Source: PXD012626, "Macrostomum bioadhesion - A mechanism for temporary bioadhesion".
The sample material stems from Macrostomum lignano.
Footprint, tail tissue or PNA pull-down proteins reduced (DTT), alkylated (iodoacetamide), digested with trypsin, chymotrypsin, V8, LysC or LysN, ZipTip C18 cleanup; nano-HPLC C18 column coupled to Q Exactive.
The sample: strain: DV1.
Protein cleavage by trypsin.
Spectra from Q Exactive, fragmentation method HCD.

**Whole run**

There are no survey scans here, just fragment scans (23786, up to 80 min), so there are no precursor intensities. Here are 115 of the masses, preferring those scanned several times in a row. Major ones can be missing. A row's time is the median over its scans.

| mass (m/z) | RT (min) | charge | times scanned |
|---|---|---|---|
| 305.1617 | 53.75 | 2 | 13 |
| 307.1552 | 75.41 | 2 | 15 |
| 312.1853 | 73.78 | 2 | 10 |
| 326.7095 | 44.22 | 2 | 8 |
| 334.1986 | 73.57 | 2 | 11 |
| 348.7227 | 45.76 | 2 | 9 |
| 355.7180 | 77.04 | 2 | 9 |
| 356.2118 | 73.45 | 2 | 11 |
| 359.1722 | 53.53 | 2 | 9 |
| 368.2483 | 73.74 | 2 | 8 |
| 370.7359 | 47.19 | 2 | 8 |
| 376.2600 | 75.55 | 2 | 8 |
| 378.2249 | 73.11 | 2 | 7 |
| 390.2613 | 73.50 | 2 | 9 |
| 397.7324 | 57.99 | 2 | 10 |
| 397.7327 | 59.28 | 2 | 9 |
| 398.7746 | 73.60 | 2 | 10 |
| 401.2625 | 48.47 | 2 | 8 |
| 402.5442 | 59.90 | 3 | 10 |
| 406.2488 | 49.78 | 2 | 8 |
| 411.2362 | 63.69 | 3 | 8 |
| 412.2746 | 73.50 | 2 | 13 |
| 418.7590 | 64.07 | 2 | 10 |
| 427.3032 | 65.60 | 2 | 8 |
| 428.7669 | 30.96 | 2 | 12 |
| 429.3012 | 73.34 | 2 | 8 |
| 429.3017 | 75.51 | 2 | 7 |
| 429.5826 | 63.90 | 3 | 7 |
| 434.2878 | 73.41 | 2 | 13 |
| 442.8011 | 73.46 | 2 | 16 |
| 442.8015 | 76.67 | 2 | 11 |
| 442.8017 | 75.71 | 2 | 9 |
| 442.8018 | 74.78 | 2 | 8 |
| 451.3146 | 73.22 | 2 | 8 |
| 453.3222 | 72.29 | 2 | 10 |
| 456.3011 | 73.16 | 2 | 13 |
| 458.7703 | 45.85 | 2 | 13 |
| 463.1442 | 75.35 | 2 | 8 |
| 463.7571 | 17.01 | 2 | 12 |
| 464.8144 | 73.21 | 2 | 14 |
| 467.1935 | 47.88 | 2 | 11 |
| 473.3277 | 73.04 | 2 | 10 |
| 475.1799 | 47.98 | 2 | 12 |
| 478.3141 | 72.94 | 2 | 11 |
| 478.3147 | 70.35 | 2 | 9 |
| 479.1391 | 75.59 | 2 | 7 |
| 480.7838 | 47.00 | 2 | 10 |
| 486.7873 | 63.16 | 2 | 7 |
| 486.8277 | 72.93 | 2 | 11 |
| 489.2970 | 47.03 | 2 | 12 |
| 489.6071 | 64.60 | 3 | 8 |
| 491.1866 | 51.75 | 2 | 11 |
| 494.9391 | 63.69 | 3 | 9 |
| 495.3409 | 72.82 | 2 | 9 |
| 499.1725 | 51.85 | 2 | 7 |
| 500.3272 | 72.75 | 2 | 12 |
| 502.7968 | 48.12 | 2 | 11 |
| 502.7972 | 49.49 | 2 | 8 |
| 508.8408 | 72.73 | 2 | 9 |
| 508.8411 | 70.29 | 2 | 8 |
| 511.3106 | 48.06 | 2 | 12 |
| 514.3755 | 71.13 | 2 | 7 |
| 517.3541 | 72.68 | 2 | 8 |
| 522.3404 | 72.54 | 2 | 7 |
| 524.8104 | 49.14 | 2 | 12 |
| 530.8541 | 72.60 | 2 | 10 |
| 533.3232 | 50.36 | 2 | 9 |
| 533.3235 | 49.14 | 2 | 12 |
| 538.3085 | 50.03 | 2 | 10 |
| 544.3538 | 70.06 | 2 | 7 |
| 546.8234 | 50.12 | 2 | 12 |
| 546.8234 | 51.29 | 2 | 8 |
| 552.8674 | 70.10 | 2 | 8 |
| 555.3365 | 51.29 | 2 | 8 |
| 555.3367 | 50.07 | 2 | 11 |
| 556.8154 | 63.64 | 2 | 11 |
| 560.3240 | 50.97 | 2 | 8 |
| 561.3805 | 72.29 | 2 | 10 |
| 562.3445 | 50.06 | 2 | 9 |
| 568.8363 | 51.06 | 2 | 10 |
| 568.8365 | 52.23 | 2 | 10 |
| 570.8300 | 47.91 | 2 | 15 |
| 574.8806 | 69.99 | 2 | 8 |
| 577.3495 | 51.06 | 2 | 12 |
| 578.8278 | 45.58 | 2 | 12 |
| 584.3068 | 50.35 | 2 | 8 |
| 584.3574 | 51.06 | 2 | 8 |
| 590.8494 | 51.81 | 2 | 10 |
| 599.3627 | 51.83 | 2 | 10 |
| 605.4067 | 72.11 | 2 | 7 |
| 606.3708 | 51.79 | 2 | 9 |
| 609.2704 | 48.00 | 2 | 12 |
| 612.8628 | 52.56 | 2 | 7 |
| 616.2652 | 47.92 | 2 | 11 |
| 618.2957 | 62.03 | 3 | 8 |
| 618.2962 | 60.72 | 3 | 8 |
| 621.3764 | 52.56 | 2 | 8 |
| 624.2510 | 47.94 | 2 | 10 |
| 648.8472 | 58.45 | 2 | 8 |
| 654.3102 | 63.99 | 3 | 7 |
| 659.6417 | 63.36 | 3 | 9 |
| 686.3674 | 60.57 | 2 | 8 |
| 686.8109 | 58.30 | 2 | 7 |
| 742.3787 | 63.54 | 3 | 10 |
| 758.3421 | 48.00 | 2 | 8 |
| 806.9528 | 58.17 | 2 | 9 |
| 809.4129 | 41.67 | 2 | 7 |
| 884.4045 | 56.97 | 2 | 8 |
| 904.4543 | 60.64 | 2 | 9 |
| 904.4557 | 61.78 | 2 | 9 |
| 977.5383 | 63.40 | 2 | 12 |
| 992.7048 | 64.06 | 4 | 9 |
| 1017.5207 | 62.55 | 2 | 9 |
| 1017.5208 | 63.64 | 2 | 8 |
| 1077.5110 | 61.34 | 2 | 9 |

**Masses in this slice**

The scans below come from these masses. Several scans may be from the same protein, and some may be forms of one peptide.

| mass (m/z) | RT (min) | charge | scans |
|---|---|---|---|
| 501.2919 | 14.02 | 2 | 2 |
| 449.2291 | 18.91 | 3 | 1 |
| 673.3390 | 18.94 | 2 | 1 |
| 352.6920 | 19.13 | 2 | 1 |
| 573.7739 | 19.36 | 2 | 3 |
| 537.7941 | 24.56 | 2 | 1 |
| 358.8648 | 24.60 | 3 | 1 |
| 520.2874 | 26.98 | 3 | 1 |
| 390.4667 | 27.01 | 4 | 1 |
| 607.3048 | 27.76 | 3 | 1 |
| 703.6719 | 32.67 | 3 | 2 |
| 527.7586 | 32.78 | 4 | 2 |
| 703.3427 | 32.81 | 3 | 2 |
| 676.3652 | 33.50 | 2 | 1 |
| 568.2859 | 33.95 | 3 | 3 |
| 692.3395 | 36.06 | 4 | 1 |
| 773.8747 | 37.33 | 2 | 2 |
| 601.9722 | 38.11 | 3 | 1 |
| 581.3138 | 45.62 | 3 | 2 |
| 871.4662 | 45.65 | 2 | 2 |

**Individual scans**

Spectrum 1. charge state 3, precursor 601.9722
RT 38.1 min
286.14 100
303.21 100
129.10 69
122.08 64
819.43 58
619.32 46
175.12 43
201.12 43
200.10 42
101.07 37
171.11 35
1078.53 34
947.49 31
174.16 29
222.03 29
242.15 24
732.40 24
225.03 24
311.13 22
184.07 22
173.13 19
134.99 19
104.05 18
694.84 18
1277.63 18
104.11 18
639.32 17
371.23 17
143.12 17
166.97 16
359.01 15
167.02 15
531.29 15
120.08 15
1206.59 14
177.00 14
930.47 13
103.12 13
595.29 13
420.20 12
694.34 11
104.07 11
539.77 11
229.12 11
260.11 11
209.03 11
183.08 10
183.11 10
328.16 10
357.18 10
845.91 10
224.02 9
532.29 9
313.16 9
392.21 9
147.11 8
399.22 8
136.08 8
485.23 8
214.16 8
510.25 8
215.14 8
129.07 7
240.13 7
Best match: LGDLQAQMQSLSNDKR
Confidence: 0.99
Fragment assignments:
m/z 101.07: imm(Q)
m/z 104.05: imm(M)
m/z 143.12: a2
m/z 171.11: b2
m/z 173.13: int SL-CO
m/z 175.12: y1
m/z 183.11: int SL-H2O
m/z 200.10: int QA
m/z 201.12: int SL
m/z 214.16: int LQ-CO
m/z 229.12: int DL
m/z 242.15: int LQ
m/z 260.11: int QM
m/z 286.14: b3
m/z 303.21: y2
m/z 328.16: int QAQ
m/z 357.18: int DLQ
m/z 371.23: a4
m/z 399.22: b4
m/z 510.25: b5-NH3
m/z 532.29: y4
m/z 539.77: y9²⁺
m/z 595.29: y10-NH3²⁺
m/z 619.32: y5
m/z 639.32: y11²⁺
m/z 694.34: y12-H2O²⁺
m/z 694.84: y12-NH3²⁺
m/z 732.40: y6
m/z 819.43: y7
m/z 845.91: y15²⁺
m/z 930.47: y8-NH3
m/z 947.49: y8
m/z 1078.53: y9
m/z 1206.59: y10
m/z 1277.63: y11

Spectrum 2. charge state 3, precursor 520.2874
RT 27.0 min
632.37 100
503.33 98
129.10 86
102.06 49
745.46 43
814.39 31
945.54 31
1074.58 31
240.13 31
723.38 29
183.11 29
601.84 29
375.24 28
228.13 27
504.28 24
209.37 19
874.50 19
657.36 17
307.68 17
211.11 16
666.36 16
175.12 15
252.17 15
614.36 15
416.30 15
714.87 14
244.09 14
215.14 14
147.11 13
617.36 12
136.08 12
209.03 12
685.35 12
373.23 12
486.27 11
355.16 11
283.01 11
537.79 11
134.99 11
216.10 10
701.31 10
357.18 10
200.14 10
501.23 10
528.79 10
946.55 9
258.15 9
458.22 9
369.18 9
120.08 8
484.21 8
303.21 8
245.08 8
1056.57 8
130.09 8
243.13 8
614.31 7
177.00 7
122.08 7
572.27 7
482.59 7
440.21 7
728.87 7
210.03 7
Best match: LNEKEAELESLRK
Confidence: 0.99
Fragment assignments:
m/z 102.06: imm(E)
m/z 129.10: y1-H2O
m/z 130.09: y1-NH3
m/z 147.11: y1
m/z 200.14: a2
m/z 211.11: b2-NH3
m/z 215.14: int EL-CO
m/z 216.10: int NE-CO
m/z 228.13: b2
m/z 240.13: int EK-H2O
m/z 243.13: int EL
m/z 244.09: int NE
m/z 252.17: y4²⁺
m/z 258.15: int EK
m/z 303.21: y2
m/z 307.68: y5-H2O²⁺
m/z 357.18: b3
m/z 373.23: y6²⁺
m/z 416.30: y3
m/z 458.22: int EKEA
m/z 482.59: y12³⁺
m/z 486.27: int ESLR
m/z 501.23: int NEKE
m/z 503.33: y4
m/z 528.79: y9-H2O²⁺
m/z 537.79: y9²⁺
m/z 601.84: y10²⁺
m/z 614.31: b5
m/z 614.36: y5-H2O
m/z 632.37: y5
m/z 657.36: y11-H2O²⁺
m/z 666.36: y11²⁺
m/z 685.35: b6
m/z 714.87: y12-NH3²⁺
m/z 723.38: y12²⁺
m/z 745.46: y6
m/z 814.39: b7
m/z 874.50: y7
m/z 945.54: y8
m/z 1056.57: y9-H2O
m/z 1074.58: y9

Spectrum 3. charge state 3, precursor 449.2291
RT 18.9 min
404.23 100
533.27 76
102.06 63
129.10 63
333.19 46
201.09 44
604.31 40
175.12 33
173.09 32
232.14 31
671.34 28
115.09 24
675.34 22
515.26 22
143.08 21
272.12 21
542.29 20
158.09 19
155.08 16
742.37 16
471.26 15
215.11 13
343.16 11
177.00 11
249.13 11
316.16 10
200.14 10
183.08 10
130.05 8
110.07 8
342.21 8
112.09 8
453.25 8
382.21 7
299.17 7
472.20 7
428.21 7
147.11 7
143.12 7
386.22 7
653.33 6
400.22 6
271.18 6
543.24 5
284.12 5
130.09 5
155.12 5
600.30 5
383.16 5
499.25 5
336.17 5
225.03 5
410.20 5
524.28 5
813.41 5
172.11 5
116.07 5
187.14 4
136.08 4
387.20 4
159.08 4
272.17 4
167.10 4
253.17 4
Best match: AKAAEAEAAEATGR
Confidence: 0.98
Fragment assignments:
m/z 102.06: imm(E)
m/z 112.09: imm(R-NH3)
m/z 115.09: int AA-CO
m/z 143.08: int AA
m/z 155.08: int AT-H2O
m/z 158.09: y1-NH3
m/z 159.08: int TG
m/z 167.10: y3²⁺
m/z 173.09: int AT
m/z 175.12: y1
m/z 183.08: int AE-H2O
m/z 200.14: b2
m/z 201.09: int AE
m/z 215.11: y2-NH3
m/z 232.14: y2
m/z 253.17: b3-H2O
m/z 271.18: b3
m/z 272.12: int AAE
m/z 316.16: y3-NH3
m/z 333.19: y3
m/z 336.17: b7²⁺
m/z 342.21: b4
m/z 343.16: int AAEA
m/z 386.22: y4-H2O
m/z 387.20: y4-NH3
m/z 400.22: int KAAE
m/z 404.23: y4
m/z 453.25: b5-H2O
m/z 471.26: b5
m/z 515.26: y5-H2O
m/z 524.28: b6-H2O
m/z 533.27: y5
m/z 542.29: b6
m/z 604.31: y6
m/z 653.33: b7-H2O
m/z 671.34: b7
m/z 675.34: y7
m/z 742.37: b8
m/z 813.41: b9

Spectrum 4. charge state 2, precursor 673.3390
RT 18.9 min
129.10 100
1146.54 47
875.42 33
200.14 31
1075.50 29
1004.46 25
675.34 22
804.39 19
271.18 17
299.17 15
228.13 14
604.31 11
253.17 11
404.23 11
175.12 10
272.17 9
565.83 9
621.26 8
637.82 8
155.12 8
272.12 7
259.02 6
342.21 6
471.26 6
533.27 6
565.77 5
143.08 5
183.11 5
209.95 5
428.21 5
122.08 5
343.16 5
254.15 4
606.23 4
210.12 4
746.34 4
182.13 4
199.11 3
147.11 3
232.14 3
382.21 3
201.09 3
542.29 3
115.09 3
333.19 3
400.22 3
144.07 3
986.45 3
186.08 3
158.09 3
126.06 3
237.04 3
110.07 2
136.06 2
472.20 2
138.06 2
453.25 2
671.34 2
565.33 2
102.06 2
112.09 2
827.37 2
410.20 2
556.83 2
The same neutral mass as scan 3, at another charge and at about the same time. Recurring here: that scan's b7, y1, y2, y3, y4, y5, y6 and y7.
Best match: AKAAEAEAAEATGR
Confidence: 0.99
Fragment assignments:
m/z 102.06: imm(E)
m/z 112.09: imm(R-NH3)
m/z 115.09: int AA-CO
m/z 143.08: int AA
m/z 158.09: y1-NH3
m/z 175.12: y1
m/z 182.13: b2-H2O
m/z 183.11: b2-NH3
m/z 200.14: b2
m/z 201.09: int AE
m/z 232.14: y2
m/z 253.17: b3-H2O
m/z 254.15: b3-NH3
m/z 271.18: b3
m/z 272.12: int AAE
m/z 333.19: y3
m/z 342.21: b4
m/z 343.16: int AAEA
m/z 400.22: int KAAE
m/z 404.23: y4
m/z 453.25: b5-H2O
m/z 471.26: b5
m/z 533.27: y5
m/z 542.29: b6
m/z 604.31: y6
m/z 637.82: y13²⁺
m/z 671.34: b7
m/z 675.34: y7
m/z 804.39: y8
m/z 875.42: y9
m/z 986.45: y10-H2O
m/z 1004.46: y10
m/z 1075.50: y11
m/z 1146.54: y12

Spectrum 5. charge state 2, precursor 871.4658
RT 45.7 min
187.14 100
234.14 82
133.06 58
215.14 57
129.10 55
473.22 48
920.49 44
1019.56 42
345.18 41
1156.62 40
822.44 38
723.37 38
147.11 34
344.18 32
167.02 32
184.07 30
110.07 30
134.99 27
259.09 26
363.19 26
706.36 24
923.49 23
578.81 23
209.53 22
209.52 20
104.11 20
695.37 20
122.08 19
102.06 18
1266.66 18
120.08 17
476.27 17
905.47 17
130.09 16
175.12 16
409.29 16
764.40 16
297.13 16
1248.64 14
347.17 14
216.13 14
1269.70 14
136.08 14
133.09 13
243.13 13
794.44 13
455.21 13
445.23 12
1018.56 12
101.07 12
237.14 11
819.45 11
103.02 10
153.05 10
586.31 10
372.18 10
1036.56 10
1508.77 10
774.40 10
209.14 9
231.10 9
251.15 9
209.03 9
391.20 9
Best match: TIEELHVTITEIESK
Confidence: 0.99
Fragment assignments:
m/z 102.06: imm(E)
m/z 110.07: imm(H)
m/z 129.10: y1-H2O
m/z 130.09: y1-NH3
m/z 147.11: y1
m/z 187.14: a2
m/z 209.14: int HV-CO
m/z 215.14: b2
m/z 216.13: y2-H2O
m/z 231.10: int TE
m/z 234.14: y2
m/z 237.14: int HV
m/z 243.13: int IE
m/z 251.15: int LH
m/z 259.09: int EE
m/z 344.18: b3
m/z 345.18: y3-H2O
m/z 363.19: y3
m/z 372.18: int IEE
m/z 445.23: a4
m/z 455.21: b4-H2O
m/z 473.22: b4
m/z 476.27: y4
m/z 578.81: y10²⁺
m/z 586.31: b5
m/z 695.37: a6
m/z 706.36: y6
m/z 723.37: b6
m/z 764.40: y13²⁺
m/z 794.44: a7
m/z 819.45: y7
m/z 822.44: b7
m/z 905.47: b8-H2O
m/z 920.49: y8
m/z 923.49: b8
m/z 1018.56: b9-H2O
m/z 1019.56: y9
m/z 1036.56: b9
m/z 1156.62: y10
m/z 1248.64: b11-H2O
m/z 1266.66: b11
m/z 1269.70: y11
m/z 1508.77: b13

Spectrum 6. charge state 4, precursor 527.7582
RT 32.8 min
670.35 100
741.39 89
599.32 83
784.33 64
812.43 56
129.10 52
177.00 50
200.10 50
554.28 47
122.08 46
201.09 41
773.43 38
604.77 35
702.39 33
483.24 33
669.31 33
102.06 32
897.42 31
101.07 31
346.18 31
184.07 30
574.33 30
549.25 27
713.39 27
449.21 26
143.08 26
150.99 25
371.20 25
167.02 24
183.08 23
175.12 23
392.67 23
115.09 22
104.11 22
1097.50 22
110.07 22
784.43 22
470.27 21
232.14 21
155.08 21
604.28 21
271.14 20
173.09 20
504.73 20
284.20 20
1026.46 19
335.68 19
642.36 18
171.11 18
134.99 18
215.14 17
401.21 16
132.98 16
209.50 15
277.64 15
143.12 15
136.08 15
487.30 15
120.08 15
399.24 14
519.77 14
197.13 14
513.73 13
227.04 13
Best match: RLEAEAAAAQAEIDDAHNGR
Confidence: 0.99
Fragment assignments:
m/z 101.07: imm(Q)
m/z 102.06: imm(E)
m/z 110.07: imm(H)
m/z 115.09: int AA-CO
m/z 143.08: int AA
m/z 173.09: int EA-CO
m/z 175.12: y1
m/z 183.08: int EA-H2O
m/z 200.10: int AQ
m/z 201.09: int EA
m/z 232.14: y2
m/z 271.14: int AAQ
m/z 277.64: y5²⁺
m/z 335.68: b6²⁺
m/z 346.18: y3
m/z 371.20: b7²⁺
m/z 392.67: y7²⁺
m/z 399.24: b3
m/z 449.21: y8²⁺
m/z 470.27: b4
m/z 483.24: y4
m/z 504.73: y9-H2O²⁺
m/z 513.73: y9²⁺
m/z 549.25: y10²⁺
m/z 554.28: y5
m/z 599.32: b5
m/z 604.28: y11-H2O²⁺
m/z 604.77: y11-NH3²⁺
m/z 642.36: a6
m/z 669.31: y6
m/z 670.35: b6
m/z 713.39: a7
m/z 741.39: b7
m/z 784.33: y7
m/z 784.43: a8
m/z 812.43: b8
m/z 897.42: y8
m/z 1026.46: y9
m/z 1097.50: y10

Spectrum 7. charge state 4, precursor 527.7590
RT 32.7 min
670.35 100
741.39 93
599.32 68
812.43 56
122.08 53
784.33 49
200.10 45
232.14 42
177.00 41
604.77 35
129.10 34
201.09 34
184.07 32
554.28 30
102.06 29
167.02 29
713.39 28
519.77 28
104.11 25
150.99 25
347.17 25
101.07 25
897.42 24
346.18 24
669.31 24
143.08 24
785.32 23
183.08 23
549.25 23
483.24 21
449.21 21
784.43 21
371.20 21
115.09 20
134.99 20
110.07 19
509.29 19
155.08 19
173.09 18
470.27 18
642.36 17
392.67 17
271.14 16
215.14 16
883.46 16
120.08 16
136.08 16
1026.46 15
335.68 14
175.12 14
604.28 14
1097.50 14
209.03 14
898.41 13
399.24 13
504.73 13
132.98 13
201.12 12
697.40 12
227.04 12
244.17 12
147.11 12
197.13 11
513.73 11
Same precursor as scan 6 and at about the same time. Shared peaks include scan 6's y7, y7²⁺, y8, y8²⁺, y9, y9²⁺, y10 and y10²⁺.
Best match: RLEAEAAAAQAEIDDAHNGR
Confidence: 0.99
Fragment assignments:
m/z 101.07: imm(Q)
m/z 102.06: imm(E)
m/z 110.07: imm(H)
m/z 115.09: int AA-CO
m/z 143.08: int AA
m/z 173.09: int EA-CO
m/z 175.12: y1
m/z 183.08: int EA-H2O
m/z 200.10: int AQ
m/z 201.09: int EA
m/z 232.14: y2
m/z 271.14: int AAQ
m/z 335.68: b6²⁺
m/z 346.18: y3
m/z 371.20: b7²⁺
m/z 392.67: y7²⁺
m/z 399.24: b3
m/z 449.21: y8²⁺
m/z 470.27: b4
m/z 483.24: y4
m/z 504.73: y9-H2O²⁺
m/z 513.73: y9²⁺
m/z 549.25: y10²⁺
m/z 554.28: y5
m/z 599.32: b5
m/z 604.28: y11-H2O²⁺
m/z 604.77: y11-NH3²⁺
m/z 642.36: a6
m/z 669.31: y6
m/z 670.35: b6
m/z 713.39: a7
m/z 741.39: b7
m/z 784.33: y7
m/z 784.43: a8
m/z 812.43: b8
m/z 883.46: b9
m/z 897.42: y8
m/z 1026.46: y9
m/z 1097.50: y10

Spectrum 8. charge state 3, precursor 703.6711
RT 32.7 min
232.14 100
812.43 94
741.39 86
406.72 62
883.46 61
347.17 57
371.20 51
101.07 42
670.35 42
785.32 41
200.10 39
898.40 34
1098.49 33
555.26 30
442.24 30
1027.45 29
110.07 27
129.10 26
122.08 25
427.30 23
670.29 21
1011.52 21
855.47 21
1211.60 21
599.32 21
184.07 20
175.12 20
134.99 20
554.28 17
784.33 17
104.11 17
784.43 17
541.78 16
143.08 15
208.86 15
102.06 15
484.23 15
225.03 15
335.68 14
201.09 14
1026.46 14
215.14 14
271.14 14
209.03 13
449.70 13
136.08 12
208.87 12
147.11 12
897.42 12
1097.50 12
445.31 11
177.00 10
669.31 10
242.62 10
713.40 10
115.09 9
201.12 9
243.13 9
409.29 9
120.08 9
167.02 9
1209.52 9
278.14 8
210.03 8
Relative to scan 7, this peptide measures about 0.98 Da heavier. Recurring here: that scan's b6, b6²⁺, b7, b7²⁺, b8, b9, y1 and y2. Shifted by that mass: that scan's y3 to 347.17, y4 to 484.23, y5 to 555.26, y6 to 670.29, y7 to 785.32.
Best match: RLEAEAAAAQAEIDDAHN[Deamidated]GR
Confidence: 0.99
Fragment assignments:
m/z 101.07: imm(Q)
m/z 102.06: imm(E)
m/z 110.07: imm(H)
m/z 115.09: int AA-CO
m/z 143.08: int AA
m/z 175.12: y1
m/z 200.10: int AQ
m/z 201.09: int EA
m/z 215.14: int LE-CO
m/z 232.14: y2
m/z 242.62: y4²⁺
m/z 243.13: int LE
m/z 271.14: int AAQ
m/z 278.14: y5²⁺
m/z 335.68: b6²⁺
m/z 347.17: y3
m/z 371.20: b7²⁺
m/z 406.72: b8²⁺
m/z 442.24: b9²⁺
m/z 449.70: y8²⁺
m/z 484.23: y4
m/z 541.78: b11²⁺
m/z 555.26: y5
m/z 599.32: b5
m/z 670.29: y6
m/z 670.35: b6
m/z 713.40: a7
m/z 741.39: b7
m/z 784.43: a8
m/z 785.32: y7
m/z 812.43: b8
m/z 855.47: a9
m/z 883.46: b9
m/z 898.40: y8
m/z 1011.52: b10
m/z 1027.45: y9
m/z 1098.49: y10
m/z 1209.52: y11-NH3
m/z 1211.60: b12

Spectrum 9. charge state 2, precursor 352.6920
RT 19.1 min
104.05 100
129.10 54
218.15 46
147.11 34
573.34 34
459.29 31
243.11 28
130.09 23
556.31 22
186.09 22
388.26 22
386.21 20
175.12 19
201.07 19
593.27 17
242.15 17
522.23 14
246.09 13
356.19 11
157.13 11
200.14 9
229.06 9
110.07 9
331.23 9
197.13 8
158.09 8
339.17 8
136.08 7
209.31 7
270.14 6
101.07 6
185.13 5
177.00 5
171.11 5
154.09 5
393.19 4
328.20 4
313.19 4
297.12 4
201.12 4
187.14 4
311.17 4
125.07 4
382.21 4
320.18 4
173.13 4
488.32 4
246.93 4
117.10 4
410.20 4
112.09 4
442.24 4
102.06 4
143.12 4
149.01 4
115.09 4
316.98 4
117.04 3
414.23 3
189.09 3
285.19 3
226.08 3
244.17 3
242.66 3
Best match: MNAGLAK
Confidence: 0.99
Fragment assignments:
m/z 104.05: imm(M)
m/z 129.10: y1-H2O
m/z 130.09: y1-NH3
m/z 143.12: int GL-CO
m/z 147.11: y1
m/z 157.13: int LA-CO
m/z 158.09: int NA-CO
m/z 171.11: int GL
m/z 185.13: int LA
m/z 186.09: int NA
m/z 200.14: y2-H2O
m/z 201.12: y2-NH3
m/z 218.15: y2
m/z 229.06: b2-NH3
m/z 242.15: int AGL
m/z 243.11: int NAG
m/z 246.09: b2
m/z 313.19: int AGLA
m/z 331.23: y3
m/z 356.19: int NAGL
m/z 388.26: y4
m/z 459.29: y5
m/z 556.31: y6-NH3
m/z 573.34: y6

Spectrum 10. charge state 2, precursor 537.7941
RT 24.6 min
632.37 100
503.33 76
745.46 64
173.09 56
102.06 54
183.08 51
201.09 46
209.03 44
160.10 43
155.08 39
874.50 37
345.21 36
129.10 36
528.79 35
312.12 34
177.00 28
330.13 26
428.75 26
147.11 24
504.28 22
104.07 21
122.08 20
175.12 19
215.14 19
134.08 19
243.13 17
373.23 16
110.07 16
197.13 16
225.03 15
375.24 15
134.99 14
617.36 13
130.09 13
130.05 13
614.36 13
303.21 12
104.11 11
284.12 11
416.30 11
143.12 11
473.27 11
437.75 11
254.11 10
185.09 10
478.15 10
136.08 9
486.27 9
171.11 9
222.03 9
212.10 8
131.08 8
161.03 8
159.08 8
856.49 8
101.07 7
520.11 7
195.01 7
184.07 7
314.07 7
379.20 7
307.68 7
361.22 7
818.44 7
Compared with scan 2, the neutral mass is about 484.27 Da lighter. Shared peaks include scan 2's y1, y2, y3, y4, y5, y6, y6²⁺ and y7. Shifted by that mass: scan 2's b6 to 201.09 (b2 here), b7 to 330.13 (b3 here).
Best match: EAELESLRK
Confidence: 0.99
Fragment assignments:
m/z 102.06: a1
m/z 129.10: y1-H2O
m/z 130.09: y1-NH3
m/z 147.11: y1
m/z 173.09: a2
m/z 183.08: b2-H2O
m/z 201.09: b2
m/z 215.14: int EL-CO
m/z 243.13: int EL
m/z 303.21: y2
m/z 307.68: y5-H2O²⁺
m/z 312.12: b3-H2O
m/z 330.13: b3
m/z 373.23: y6²⁺
m/z 416.30: y3
m/z 428.75: y7-H2O²⁺
m/z 437.75: y7²⁺
m/z 473.27: y8²⁺
m/z 486.27: int ESLR
m/z 503.33: y4
m/z 528.79: parent-H2O²⁺
m/z 614.36: y5-H2O
m/z 632.37: y5
m/z 745.46: y6
m/z 856.49: y7-H2O
m/z 874.50: y7

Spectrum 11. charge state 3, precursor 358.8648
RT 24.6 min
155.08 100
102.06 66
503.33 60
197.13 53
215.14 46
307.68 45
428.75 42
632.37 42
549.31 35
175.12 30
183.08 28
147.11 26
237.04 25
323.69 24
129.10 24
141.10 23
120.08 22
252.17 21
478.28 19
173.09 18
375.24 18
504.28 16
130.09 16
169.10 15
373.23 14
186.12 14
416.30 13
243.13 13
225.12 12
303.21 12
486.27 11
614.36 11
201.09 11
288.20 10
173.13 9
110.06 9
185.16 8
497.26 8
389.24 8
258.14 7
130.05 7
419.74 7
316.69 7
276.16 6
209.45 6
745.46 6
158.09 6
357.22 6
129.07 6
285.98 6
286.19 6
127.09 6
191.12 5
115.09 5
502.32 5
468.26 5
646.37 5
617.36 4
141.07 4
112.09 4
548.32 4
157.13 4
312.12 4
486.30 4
The same neutral mass as scan 10, in a different charge state and at about the same time. Recurring here: that scan's b2, y1, y2, y3, y4, y5, y6 and y6²⁺.
Best match: EAELESLRK
Confidence: 0.99
Fragment assignments:
m/z 102.06: a1
m/z 112.09: imm(R-NH3)
m/z 129.10: y1-H2O
m/z 130.09: y1-NH3
m/z 147.11: y1
m/z 173.09: a2
m/z 183.08: b2-H2O
m/z 201.09: b2
m/z 215.14: int EL-CO
m/z 225.12: int EL-H2O
m/z 243.13: int EL
m/z 252.17: y4²⁺
m/z 286.19: y2-NH3
m/z 303.21: y2
m/z 307.68: y5-H2O²⁺
m/z 312.12: b3-H2O
m/z 316.69: y5²⁺
m/z 357.22: int SLR
m/z 373.23: y6²⁺
m/z 416.30: y3
m/z 428.75: y7-H2O²⁺
m/z 486.27: int ESLR
m/z 486.30: y4-NH3
m/z 503.33: y4
m/z 614.36: y5-H2O
m/z 632.37: y5
m/z 745.46: y6

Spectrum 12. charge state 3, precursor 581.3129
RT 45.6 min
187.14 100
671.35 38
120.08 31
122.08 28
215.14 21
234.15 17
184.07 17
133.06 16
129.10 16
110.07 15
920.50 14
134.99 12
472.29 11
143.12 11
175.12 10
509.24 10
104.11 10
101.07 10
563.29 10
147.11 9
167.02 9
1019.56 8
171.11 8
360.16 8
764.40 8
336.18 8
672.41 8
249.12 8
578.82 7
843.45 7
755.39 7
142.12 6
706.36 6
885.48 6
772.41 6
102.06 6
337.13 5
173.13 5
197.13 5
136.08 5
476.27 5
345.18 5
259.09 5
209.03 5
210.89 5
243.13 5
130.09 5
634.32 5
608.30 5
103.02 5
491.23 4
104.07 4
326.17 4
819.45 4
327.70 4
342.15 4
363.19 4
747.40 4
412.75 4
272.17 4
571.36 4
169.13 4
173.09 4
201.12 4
The same neutral mass as scan 5, at another charge and at about the same time. Recurring here: that scan's y3, y4, y6, y7, y8, y9, y10²⁺ and y13²⁺.
Best match: TIEELHVTITEIESK
Confidence: 0.99
Fragment assignments:
m/z 102.06: imm(E)
m/z 110.07: imm(H)
m/z 129.10: y1-H2O
m/z 130.09: y1-NH3
m/z 147.11: y1
m/z 173.09: y3-H2O²⁺
m/z 187.14: a2
m/z 197.13: b2-H2O
m/z 215.14: b2
m/z 234.15: y2
m/z 326.17: b3-H2O
m/z 345.18: y3-H2O
m/z 363.19: y3
m/z 476.27: y4
m/z 509.24: int EELH
m/z 578.82: y10²⁺
m/z 706.36: y6
m/z 755.39: y13-H2O²⁺
m/z 764.40: y13²⁺
m/z 819.45: y7
m/z 920.50: y8
m/z 1019.56: y9

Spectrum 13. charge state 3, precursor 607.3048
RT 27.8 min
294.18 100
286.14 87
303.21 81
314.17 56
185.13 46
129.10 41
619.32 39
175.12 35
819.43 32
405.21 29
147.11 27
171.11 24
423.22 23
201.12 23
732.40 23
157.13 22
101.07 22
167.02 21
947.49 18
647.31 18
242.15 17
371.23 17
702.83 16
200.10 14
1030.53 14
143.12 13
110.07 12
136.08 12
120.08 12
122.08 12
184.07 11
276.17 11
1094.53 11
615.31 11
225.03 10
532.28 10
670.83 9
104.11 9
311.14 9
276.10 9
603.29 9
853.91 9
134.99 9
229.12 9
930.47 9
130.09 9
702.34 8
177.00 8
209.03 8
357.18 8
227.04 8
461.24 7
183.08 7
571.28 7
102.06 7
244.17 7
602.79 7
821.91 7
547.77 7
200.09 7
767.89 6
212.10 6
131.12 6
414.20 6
Compared with scan 1, this peptide measures about 16.00 Da heavier. The peaks in common include scan 1's b3, y1, y2, y4, y5, y6, y7 and y8. Moved by the same mass, divided by the ion's charge: that scan's y9 to 1094.53, y9²⁺ to 547.77, y11²⁺ to 647.31, y15²⁺ to 853.91.
Best match: LGDLQAQM[Oxidation]QSLSNDKR
Confidence: 0.99
Fragment assignments:
m/z 101.07: imm(Q)
m/z 143.12: a2
m/z 171.11: b2
m/z 175.12: y1
m/z 286.14: b3
m/z 303.21: y2
m/z 357.18: int DLQ
m/z 414.20: int GDLQ
m/z 532.28: y4
m/z 547.77: y9²⁺
m/z 602.79: y10-H2O²⁺
m/z 603.29: y10-NH3²⁺
m/z 615.31: y11-CH4SO²⁺
m/z 619.32: y5
m/z 647.31: y11²⁺
m/z 702.34: y12-H2O²⁺
m/z 702.83: y12-NH3²⁺
m/z 732.40: y6
m/z 767.89: y13²⁺
m/z 819.43: y7
m/z 821.91: y15-CH4SO²⁺
m/z 853.91: y15²⁺
m/z 930.47: y8-NH3
m/z 947.49: y8
m/z 1030.53: y9-CH4SO
m/z 1094.53: y9

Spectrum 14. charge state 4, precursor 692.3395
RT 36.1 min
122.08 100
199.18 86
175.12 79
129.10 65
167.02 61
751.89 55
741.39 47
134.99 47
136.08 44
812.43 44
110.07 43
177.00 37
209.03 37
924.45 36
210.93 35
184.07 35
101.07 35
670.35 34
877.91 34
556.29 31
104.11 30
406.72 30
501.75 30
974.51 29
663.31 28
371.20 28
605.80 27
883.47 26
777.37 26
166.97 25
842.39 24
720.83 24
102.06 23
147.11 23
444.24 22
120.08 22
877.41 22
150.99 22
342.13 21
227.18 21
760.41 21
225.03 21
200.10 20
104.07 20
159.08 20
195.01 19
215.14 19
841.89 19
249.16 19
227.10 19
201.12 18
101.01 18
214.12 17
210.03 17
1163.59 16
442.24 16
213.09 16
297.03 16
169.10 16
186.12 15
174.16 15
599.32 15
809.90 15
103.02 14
Best match: RLEAEAAAAQAEIDDAHN[Deamidated]GRLAEADR selected as M+2
Confidence: 0.90
Fragment assignments:
m/z 101.07: imm(Q)
m/z 102.06: imm(E)
m/z 110.07: imm(H)
m/z 175.12: y1
m/z 214.12: int AAA
m/z 371.20: b7²⁺
m/z 406.72: b8²⁺
m/z 442.24: b9²⁺
m/z 444.24: y8²⁺
m/z 501.75: y9²⁺
m/z 599.32: b5
m/z 605.80: y11²⁺
m/z 663.31: y12²⁺
m/z 670.35: b6
m/z 720.83: y13²⁺
m/z 741.39: b7
m/z 777.37: y14²⁺
m/z 812.43: b8
m/z 841.89: y15²⁺
m/z 842.39: y15²⁺ 13C
m/z 877.41: y16²⁺
m/z 877.91: y16²⁺ 13C
m/z 883.47: b9

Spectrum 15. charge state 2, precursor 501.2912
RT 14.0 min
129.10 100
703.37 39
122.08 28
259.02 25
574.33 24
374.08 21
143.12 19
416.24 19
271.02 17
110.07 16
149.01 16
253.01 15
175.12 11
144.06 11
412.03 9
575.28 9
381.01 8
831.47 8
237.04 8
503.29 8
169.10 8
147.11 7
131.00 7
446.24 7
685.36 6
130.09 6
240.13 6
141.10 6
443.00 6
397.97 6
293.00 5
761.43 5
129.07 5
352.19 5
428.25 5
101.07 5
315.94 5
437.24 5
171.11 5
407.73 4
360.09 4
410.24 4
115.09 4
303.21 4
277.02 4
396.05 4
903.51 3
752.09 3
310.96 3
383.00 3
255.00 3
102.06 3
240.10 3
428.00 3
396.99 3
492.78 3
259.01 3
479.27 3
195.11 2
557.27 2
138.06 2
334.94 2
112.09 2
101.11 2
Best match: GLKEAAERK
Confidence: 0.95
Fragment assignments:
m/z 101.11: imm(K)
m/z 102.06: imm(E)
m/z 112.09: imm(R-NH3)
m/z 129.10: y1-H2O
m/z 130.09: y1-NH3
m/z 143.12: a2
m/z 147.11: y1
m/z 171.11: b2
m/z 303.21: y2
m/z 352.19: y6²⁺
m/z 407.73: y7-NH3²⁺
m/z 410.24: b4-H2O
m/z 416.24: y7²⁺
m/z 428.25: b4
m/z 492.78: parent-NH3²⁺
m/z 503.29: y4
m/z 574.33: y5
m/z 685.36: y6-H2O
m/z 703.37: y6
m/z 831.47: y7

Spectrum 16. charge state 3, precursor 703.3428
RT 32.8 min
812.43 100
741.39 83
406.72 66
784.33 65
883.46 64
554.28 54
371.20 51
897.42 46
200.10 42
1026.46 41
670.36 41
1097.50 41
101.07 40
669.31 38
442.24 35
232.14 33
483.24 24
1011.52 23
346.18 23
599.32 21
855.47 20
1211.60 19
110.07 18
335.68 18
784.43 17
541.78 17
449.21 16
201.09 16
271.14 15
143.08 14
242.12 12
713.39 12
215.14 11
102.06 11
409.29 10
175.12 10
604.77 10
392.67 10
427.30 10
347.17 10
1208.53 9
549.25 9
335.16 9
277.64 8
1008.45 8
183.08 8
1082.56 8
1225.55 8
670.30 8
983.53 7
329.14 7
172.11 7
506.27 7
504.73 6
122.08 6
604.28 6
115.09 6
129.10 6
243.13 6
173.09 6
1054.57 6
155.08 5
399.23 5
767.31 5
The same neutral mass as scan 7, in a different charge state and at about the same time. Recurring here: scan 7's y6, y7, y7²⁺, y8, y8²⁺, y9, y10 and y10²⁺.
Best match: RLEAEAAAAQAEIDDAHNGR
Confidence: 0.99
Fragment assignments:
m/z 101.07: imm(Q)
m/z 102.06: imm(E)
m/z 110.07: imm(H)
m/z 115.09: int AA-CO
m/z 143.08: int AA
m/z 172.11: int AQ-CO
m/z 173.09: int EA-CO
m/z 175.12: y1
m/z 183.08: int EA-H2O
m/z 200.10: int AQ
m/z 201.09: int EA
m/z 215.14: int LE-CO
m/z 232.14: y2
m/z 242.12: y4²⁺
m/z 243.13: int LE
m/z 271.14: int AAQ
m/z 277.64: y5²⁺
m/z 335.16: y6²⁺
m/z 335.68: b6²⁺
m/z 346.18: y3
m/z 371.20: b7²⁺
m/z 392.67: y7²⁺
m/z 399.23: b3
m/z 406.72: b8²⁺
m/z 442.24: b9²⁺
m/z 449.21: y8²⁺
m/z 483.24: y4
m/z 504.73: y9-H2O²⁺
m/z 506.27: b10²⁺
m/z 541.78: b11²⁺
m/z 549.25: y10²⁺
m/z 554.28: y5
m/z 599.32: b5
m/z 604.28: y11-H2O²⁺
m/z 604.77: y11-NH3²⁺
m/z 669.31: y6
m/z 670.36: b6
m/z 713.39: a7
m/z 741.39: b7
m/z 767.31: y7-NH3
m/z 784.33: y7
m/z 784.43: a8
m/z 812.43: b8
m/z 855.47: a9
m/z 883.46: b9
m/z 897.42: y8
m/z 983.53: a10
m/z 1008.45: y9-H2O
m/z 1011.52: b10
m/z 1026.46: y9
m/z 1054.57: a11
m/z 1082.56: b11
m/z 1097.50: y10
m/z 1208.53: y11-NH3
m/z 1211.60: b12
m/z 1225.55: y11

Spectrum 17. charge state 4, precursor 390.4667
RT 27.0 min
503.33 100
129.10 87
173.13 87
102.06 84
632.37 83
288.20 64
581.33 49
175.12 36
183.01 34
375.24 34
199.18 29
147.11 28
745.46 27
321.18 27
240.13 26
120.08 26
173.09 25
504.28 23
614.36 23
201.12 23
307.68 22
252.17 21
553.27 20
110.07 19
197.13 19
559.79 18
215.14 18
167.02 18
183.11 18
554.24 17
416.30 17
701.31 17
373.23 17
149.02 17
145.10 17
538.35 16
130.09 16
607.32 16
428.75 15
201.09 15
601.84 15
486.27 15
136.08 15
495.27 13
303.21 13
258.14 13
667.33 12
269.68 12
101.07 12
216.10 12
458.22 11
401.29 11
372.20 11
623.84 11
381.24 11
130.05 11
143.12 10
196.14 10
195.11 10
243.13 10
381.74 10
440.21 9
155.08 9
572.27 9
The same neutral mass as scan 2, in a different charge state and at about the same time. The peaks in common include that scan's y2, y3, y4, y4²⁺, y5, y6, y6²⁺ and y10²⁺.
Best match: LNEKEAELESLRK
Confidence: 0.98
Fragment assignments:
m/z 102.06: imm(E)
m/z 129.10: y1-H2O
m/z 130.09: y1-NH3
m/z 147.11: y1
m/z 252.17: y4²⁺
m/z 303.21: y2
m/z 307.68: y5-H2O²⁺
m/z 373.23: y6²⁺
m/z 416.30: y3
m/z 428.75: y7-H2O²⁺
m/z 458.22: int EKEA
m/z 486.27: int ESLR
m/z 503.33: y4
m/z 601.84: y10²⁺
m/z 614.36: y5-H2O
m/z 632.37: y5
m/z 745.46: y6

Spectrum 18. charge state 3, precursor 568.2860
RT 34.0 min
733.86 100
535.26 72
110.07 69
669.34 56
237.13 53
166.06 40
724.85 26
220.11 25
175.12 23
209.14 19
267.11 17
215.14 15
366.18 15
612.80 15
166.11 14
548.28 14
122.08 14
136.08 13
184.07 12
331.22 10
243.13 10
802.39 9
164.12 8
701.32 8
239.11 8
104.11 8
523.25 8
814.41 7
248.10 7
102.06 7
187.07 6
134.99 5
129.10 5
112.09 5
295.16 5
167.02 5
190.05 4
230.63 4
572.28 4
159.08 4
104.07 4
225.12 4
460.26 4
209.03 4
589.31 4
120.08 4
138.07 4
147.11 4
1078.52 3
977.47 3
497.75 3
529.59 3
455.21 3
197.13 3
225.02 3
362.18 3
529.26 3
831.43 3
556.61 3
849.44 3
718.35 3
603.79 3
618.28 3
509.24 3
Best match: VHELETYLEEERR
Confidence: 0.99
Fragment assignments:
m/z 102.06: imm(E)
m/z 110.07: imm(H)
m/z 112.09: imm(R-NH3)
m/z 136.08: imm(Y)
m/z 166.11: y2²⁺
m/z 175.12: y1
m/z 209.14: a2
m/z 215.14: int EL-CO
m/z 225.12: int EL-H2O
m/z 230.63: y3²⁺
m/z 237.13: b2
m/z 239.11: int HE-CO
m/z 243.13: int EL
m/z 267.11: int HE
m/z 295.16: y4²⁺
m/z 331.22: y2
m/z 366.18: b3
m/z 460.26: y3
m/z 497.75: y7²⁺
m/z 509.24: int HELE
m/z 535.26: y12³⁺
m/z 548.28: y8²⁺
m/z 572.28: y4-NH3
m/z 589.31: y4
m/z 603.79: y9-H2O²⁺
m/z 612.80: y9²⁺
m/z 669.34: y10²⁺
m/z 701.32: y5-NH3
m/z 718.35: y5
m/z 724.85: y11-H2O²⁺
m/z 733.86: y11²⁺
m/z 802.39: y12²⁺
m/z 814.41: y6-NH3
m/z 831.43: y6
m/z 977.47: y7-NH3
m/z 1078.52: y8-NH3

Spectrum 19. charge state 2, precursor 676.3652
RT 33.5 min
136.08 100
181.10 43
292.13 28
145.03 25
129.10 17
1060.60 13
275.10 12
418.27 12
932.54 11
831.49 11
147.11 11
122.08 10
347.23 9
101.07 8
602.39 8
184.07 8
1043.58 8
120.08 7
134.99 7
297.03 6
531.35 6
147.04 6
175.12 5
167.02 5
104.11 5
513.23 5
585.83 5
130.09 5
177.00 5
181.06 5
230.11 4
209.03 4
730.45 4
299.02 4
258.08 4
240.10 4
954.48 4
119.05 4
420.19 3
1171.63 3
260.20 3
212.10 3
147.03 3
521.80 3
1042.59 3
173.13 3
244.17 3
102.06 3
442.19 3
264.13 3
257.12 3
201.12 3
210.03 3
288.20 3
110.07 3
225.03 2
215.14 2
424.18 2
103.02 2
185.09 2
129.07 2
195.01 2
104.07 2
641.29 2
Best match: YQQTTQALASLK
Confidence: 0.99
Fragment assignments:
m/z 101.07: imm(Q)
m/z 129.10: y1-H2O
m/z 130.09: y1-NH3
m/z 136.08: imm(Y)
m/z 147.11: y1
m/z 173.13: int SL-CO
m/z 201.12: int SL
m/z 212.10: int QT-H2O
m/z 230.11: int QT
m/z 257.12: int QQ
m/z 260.20: y2
m/z 264.13: a2
m/z 275.10: b2-NH3
m/z 292.13: b2
m/z 347.23: y3
m/z 418.27: y4
m/z 420.19: b3
m/z 521.80: y10-H2O²⁺
m/z 531.35: y5
m/z 585.83: y11-H2O²⁺
m/z 602.39: y6
m/z 730.45: y7
m/z 831.49: y8
m/z 932.54: y9
m/z 1042.59: y10-H2O
m/z 1043.58: y10-NH3
m/z 1060.60: y10
m/z 1171.63: y11-NH3

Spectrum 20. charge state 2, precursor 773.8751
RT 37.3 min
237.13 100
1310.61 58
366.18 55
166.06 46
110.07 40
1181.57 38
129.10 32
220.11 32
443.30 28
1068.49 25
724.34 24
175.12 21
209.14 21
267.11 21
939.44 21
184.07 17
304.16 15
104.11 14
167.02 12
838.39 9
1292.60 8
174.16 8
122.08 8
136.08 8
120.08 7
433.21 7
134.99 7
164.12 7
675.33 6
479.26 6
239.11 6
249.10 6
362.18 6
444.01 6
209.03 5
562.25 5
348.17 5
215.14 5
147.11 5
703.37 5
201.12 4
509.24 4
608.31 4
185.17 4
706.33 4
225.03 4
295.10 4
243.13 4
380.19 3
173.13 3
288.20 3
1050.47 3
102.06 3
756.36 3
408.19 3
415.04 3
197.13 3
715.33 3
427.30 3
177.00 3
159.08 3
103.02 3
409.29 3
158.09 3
Compared with scan 18, this peptide measures about 156.10 Da lighter. Recurring here: scan 18's b2, b3 and y1. Shifted by that mass, divided by the ion's charge: scan 18's y3 to 304.16 (y2 here), y4 to 433.21 (y3 here), y5 to 562.25 (y4 here), y6 to 675.33 (y5 here), y12²⁺ to 724.34 (y11²⁺ here).
Best match: VHELETYLEEER
Confidence: 0.99
Fragment assignments:
m/z 102.06: imm(E)
m/z 110.07: imm(H)
m/z 136.08: imm(Y)
m/z 158.09: y1-NH3
m/z 175.12: y1
m/z 209.14: a2
m/z 215.14: int EL-CO
m/z 237.13: b2
m/z 239.11: int HE-CO
m/z 243.13: int EL
m/z 249.10: int HE-H2O
m/z 267.11: int HE
m/z 304.16: y2
m/z 348.17: b3-H2O
m/z 362.18: int HEL-H2O
m/z 366.18: b3
m/z 380.19: int HEL
m/z 433.21: y3
m/z 479.26: b4
m/z 509.24: int HELE
m/z 562.25: y4
m/z 608.31: b5
m/z 675.33: y5
m/z 715.33: y11-H2O²⁺
m/z 724.34: y11²⁺
m/z 838.39: y6
m/z 939.44: y7
m/z 1050.47: y8-H2O
m/z 1068.49: y8
m/z 1181.57: y9
m/z 1292.60: y10-H2O
m/z 1310.61: y10

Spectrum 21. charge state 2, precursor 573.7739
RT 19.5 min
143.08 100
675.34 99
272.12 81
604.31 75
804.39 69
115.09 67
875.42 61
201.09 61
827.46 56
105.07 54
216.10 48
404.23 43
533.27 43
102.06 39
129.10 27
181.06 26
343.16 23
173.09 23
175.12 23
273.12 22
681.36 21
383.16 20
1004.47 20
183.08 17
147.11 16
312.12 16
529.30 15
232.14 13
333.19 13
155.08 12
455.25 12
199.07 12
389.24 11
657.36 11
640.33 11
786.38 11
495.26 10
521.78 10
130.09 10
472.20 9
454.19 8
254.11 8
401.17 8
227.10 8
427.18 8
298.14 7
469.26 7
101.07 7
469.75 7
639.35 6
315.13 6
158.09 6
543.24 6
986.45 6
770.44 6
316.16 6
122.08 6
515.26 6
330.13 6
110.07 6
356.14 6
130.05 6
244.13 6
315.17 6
Compared with scan 4, this peptide measures about 199.13 Da lighter. The peaks in common include scan 4's y3, y4, y5, y6, y7, y8, y9 and y10. Shifted by that mass: scan 4's b4 to 143.08 (b2 here), b5 to 272.12 (b3 here), b6 to 343.16 (b4 here), b7 to 472.20 (b5 here).
Best match: AAEAEAAEATGR
Confidence: 0.99
Fragment assignments:
m/z 102.06: imm(E)
m/z 115.09: a2
m/z 143.08: b2
m/z 155.08: int AT-H2O
m/z 158.09: y1-NH3
m/z 173.09: int AT
m/z 175.12: y1
m/z 183.08: int AE-H2O
m/z 201.09: int AE
m/z 232.14: y2
m/z 244.13: a3
m/z 254.11: b3-H2O
m/z 272.12: b3
m/z 312.12: int EAE-H2O
m/z 315.17: a4
m/z 316.16: y3-NH3
m/z 330.13: int EAE
m/z 333.19: y3
m/z 343.16: b4
m/z 401.17: int AEAE
m/z 404.23: y4
m/z 454.19: b5-H2O
m/z 472.20: b5
m/z 515.26: y5-H2O
m/z 533.27: y5
m/z 543.24: b6
m/z 604.31: y6
m/z 675.34: y7
m/z 786.38: y8-H2O
m/z 804.39: y8
m/z 875.42: y9
m/z 986.45: y10-H2O
m/z 1004.47: y10

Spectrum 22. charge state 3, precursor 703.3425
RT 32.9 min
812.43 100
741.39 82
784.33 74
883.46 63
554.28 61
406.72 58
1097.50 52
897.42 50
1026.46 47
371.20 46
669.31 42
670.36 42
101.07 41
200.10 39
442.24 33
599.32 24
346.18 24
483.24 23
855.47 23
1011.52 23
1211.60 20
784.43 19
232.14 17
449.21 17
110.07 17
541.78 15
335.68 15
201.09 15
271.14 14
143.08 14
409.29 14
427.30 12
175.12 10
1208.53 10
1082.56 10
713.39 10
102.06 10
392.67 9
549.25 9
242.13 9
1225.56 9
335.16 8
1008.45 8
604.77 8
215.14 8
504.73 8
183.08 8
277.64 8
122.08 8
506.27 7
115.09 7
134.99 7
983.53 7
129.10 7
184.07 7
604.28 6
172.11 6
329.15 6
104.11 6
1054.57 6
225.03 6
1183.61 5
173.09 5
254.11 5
Same precursor as scan 16 and at about the same time. The peaks in common include that scan's y7, y7²⁺, y8, y8²⁺, y9, y10, y10²⁺ and y11.
Best match: RLEAEAAAAQAEIDDAHNGR
Confidence: 0.99
Fragment assignments:
m/z 101.07: imm(Q)
m/z 102.06: imm(E)
m/z 110.07: imm(H)
m/z 115.09: int AA-CO
m/z 143.08: int AA
m/z 172.11: int AQ-CO
m/z 173.09: int EA-CO
m/z 175.12: y1
m/z 183.08: int EA-H2O
m/z 200.10: int AQ
m/z 201.09: int EA
m/z 232.14: y2
m/z 242.13: y4²⁺
m/z 271.14: int AAQ
m/z 277.64: y5²⁺
m/z 329.15: int QAE
m/z 335.16: y6²⁺
m/z 335.68: b6²⁺
m/z 346.18: y3
m/z 371.20: b7²⁺
m/z 392.67: y7²⁺
m/z 406.72: b8²⁺
m/z 442.24: b9²⁺
m/z 449.21: y8²⁺
m/z 483.24: y4
m/z 504.73: y9-H2O²⁺
m/z 506.27: b10²⁺
m/z 541.78: b11²⁺
m/z 549.25: y10²⁺
m/z 554.28: y5
m/z 599.32: b5
m/z 604.28: y11-H2O²⁺
m/z 604.77: y11-NH3²⁺
m/z 669.31: y6
m/z 670.36: b6
m/z 713.39: a7
m/z 741.39: b7
m/z 784.33: y7
m/z 784.43: a8
m/z 812.43: b8
m/z 855.47: a9
m/z 883.46: b9
m/z 897.42: y8
m/z 983.53: a10
m/z 1008.45: y9-H2O
m/z 1011.52: b10
m/z 1026.46: y9
m/z 1054.57: a11
m/z 1082.56: b11
m/z 1097.50: y10
m/z 1183.61: a12
m/z 1208.53: y11-NH3
m/z 1211.60: b12
m/z 1225.56: y11

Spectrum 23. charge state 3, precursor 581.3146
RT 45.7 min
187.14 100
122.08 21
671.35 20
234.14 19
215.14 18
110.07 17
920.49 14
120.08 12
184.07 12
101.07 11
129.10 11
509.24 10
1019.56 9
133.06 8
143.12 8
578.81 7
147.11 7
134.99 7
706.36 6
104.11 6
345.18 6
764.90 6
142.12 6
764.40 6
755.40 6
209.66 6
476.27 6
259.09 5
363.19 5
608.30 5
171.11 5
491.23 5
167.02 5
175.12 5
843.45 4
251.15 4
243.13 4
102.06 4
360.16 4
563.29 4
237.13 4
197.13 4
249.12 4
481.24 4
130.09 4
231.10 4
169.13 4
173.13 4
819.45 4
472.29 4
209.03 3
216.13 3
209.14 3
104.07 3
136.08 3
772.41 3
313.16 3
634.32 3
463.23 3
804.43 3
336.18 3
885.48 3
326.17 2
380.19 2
Same neutral mass as scan 5, at another charge and at about the same time. Shared peaks include scan 5's y3, y4, y6, y7, y8, y9, y10²⁺ and y13²⁺.
Best match: TIEELHVTITEIESK
Confidence: 0.99
Fragment assignments:
m/z 102.06: imm(E)
m/z 110.07: imm(H)
m/z 129.10: y1-H2O
m/z 130.09: y1-NH3
m/z 147.11: y1
m/z 187.14: a2
m/z 197.13: b2-H2O
m/z 209.14: int HV-CO
m/z 215.14: b2
m/z 216.13: y2-H2O
m/z 231.10: int TE
m/z 234.14: y2
m/z 237.13: int HV
m/z 243.13: int IE
m/z 251.15: int LH
m/z 259.09: int EE
m/z 326.17: b3-H2O
m/z 345.18: y3-H2O
m/z 363.19: y3
m/z 380.19: int ELH
m/z 476.27: y4
m/z 509.24: int EELH
m/z 578.81: y10²⁺
m/z 706.36: y6
m/z 755.40: y13-H2O²⁺
m/z 764.40: y13²⁺
m/z 764.90: y13²⁺ 13C
m/z 804.43: b7-H2O
m/z 819.45: y7
m/z 920.49: y8
m/z 1019.56: y9

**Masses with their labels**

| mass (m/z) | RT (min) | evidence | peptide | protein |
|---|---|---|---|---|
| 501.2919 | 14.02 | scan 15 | GLKEAAERK | Uncharacterized protein (A0A267EM05) |
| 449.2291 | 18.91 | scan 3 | AKAAEAEAAEATGR | Uncharacterized protein (A0A267EM05) |
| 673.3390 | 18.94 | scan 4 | AKAAEAEAAEATGR | Uncharacterized protein (A0A267EM05) |
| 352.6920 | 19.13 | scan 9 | MNAGLAK | Uncharacterized protein (A0A267EM05) |
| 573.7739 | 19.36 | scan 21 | AAEAEAAEATGR | Uncharacterized protein (A0A267EM05) |
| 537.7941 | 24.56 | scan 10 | EAELESLRK | Uncharacterized protein (A0A267EM05) |
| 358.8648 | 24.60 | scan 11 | EAELESLRK | Uncharacterized protein (A0A267EM05) |
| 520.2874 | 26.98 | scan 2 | LNEKEAELESLRK | Uncharacterized protein (A0A267EM05) |
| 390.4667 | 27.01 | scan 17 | LNEKEAELESLRK | Uncharacterized protein (A0A267EM05) |
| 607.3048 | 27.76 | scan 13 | LGDLQAQM[Oxidation]QSLSNDKR | Uncharacterized protein (A0A267EM05) |
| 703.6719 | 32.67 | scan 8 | RLEAEAAAAQAEIDDAHN[Deamidated]GR | Uncharacterized protein (A0A267EM05) |
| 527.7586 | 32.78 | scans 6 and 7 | RLEAEAAAAQAEIDDAHNGR | Uncharacterized protein (A0A267EM05) |
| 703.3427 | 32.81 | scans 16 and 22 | RLEAEAAAAQAEIDDAHNGR | Uncharacterized protein (A0A267EM05) |
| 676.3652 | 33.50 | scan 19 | YQQTTQALASLK | Uncharacterized protein (A0A267EM05) |
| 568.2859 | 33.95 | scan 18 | VHELETYLEEERR | Uncharacterized protein (A0A267EM05) |
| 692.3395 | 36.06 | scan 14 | RLEAEAAAAQAEIDDAHN[Deamidated]GRLAEADR selected as M+2 | Uncharacterized protein (A0A267EM05) |
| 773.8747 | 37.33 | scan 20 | VHELETYLEEER | Uncharacterized protein (A0A267EM05) |
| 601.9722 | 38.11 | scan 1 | LGDLQAQMQSLSNDKR | Uncharacterized protein (A0A267EM05) |
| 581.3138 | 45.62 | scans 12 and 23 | TIEELHVTITEIESK | Uncharacterized protein (A0A267EM05) |
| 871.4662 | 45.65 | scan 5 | TIEELHVTITEIESK | Uncharacterized protein (A0A267EM05) |

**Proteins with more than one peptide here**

- Scans 1, 2, 3, 4, 5, 6, 7, 8, 9, 10, 11, 12, 13, 14, 15, 16, 17, 18, 19, 20, 21, 22 and 23: 13 peptides of Uncharacterized protein (BOX15_Mlig010720g2, A0A267EM05). These scans cover residues 501-512, 519-531, 536-550, 579-585, 594-606 and 634-698 of its 894 residues.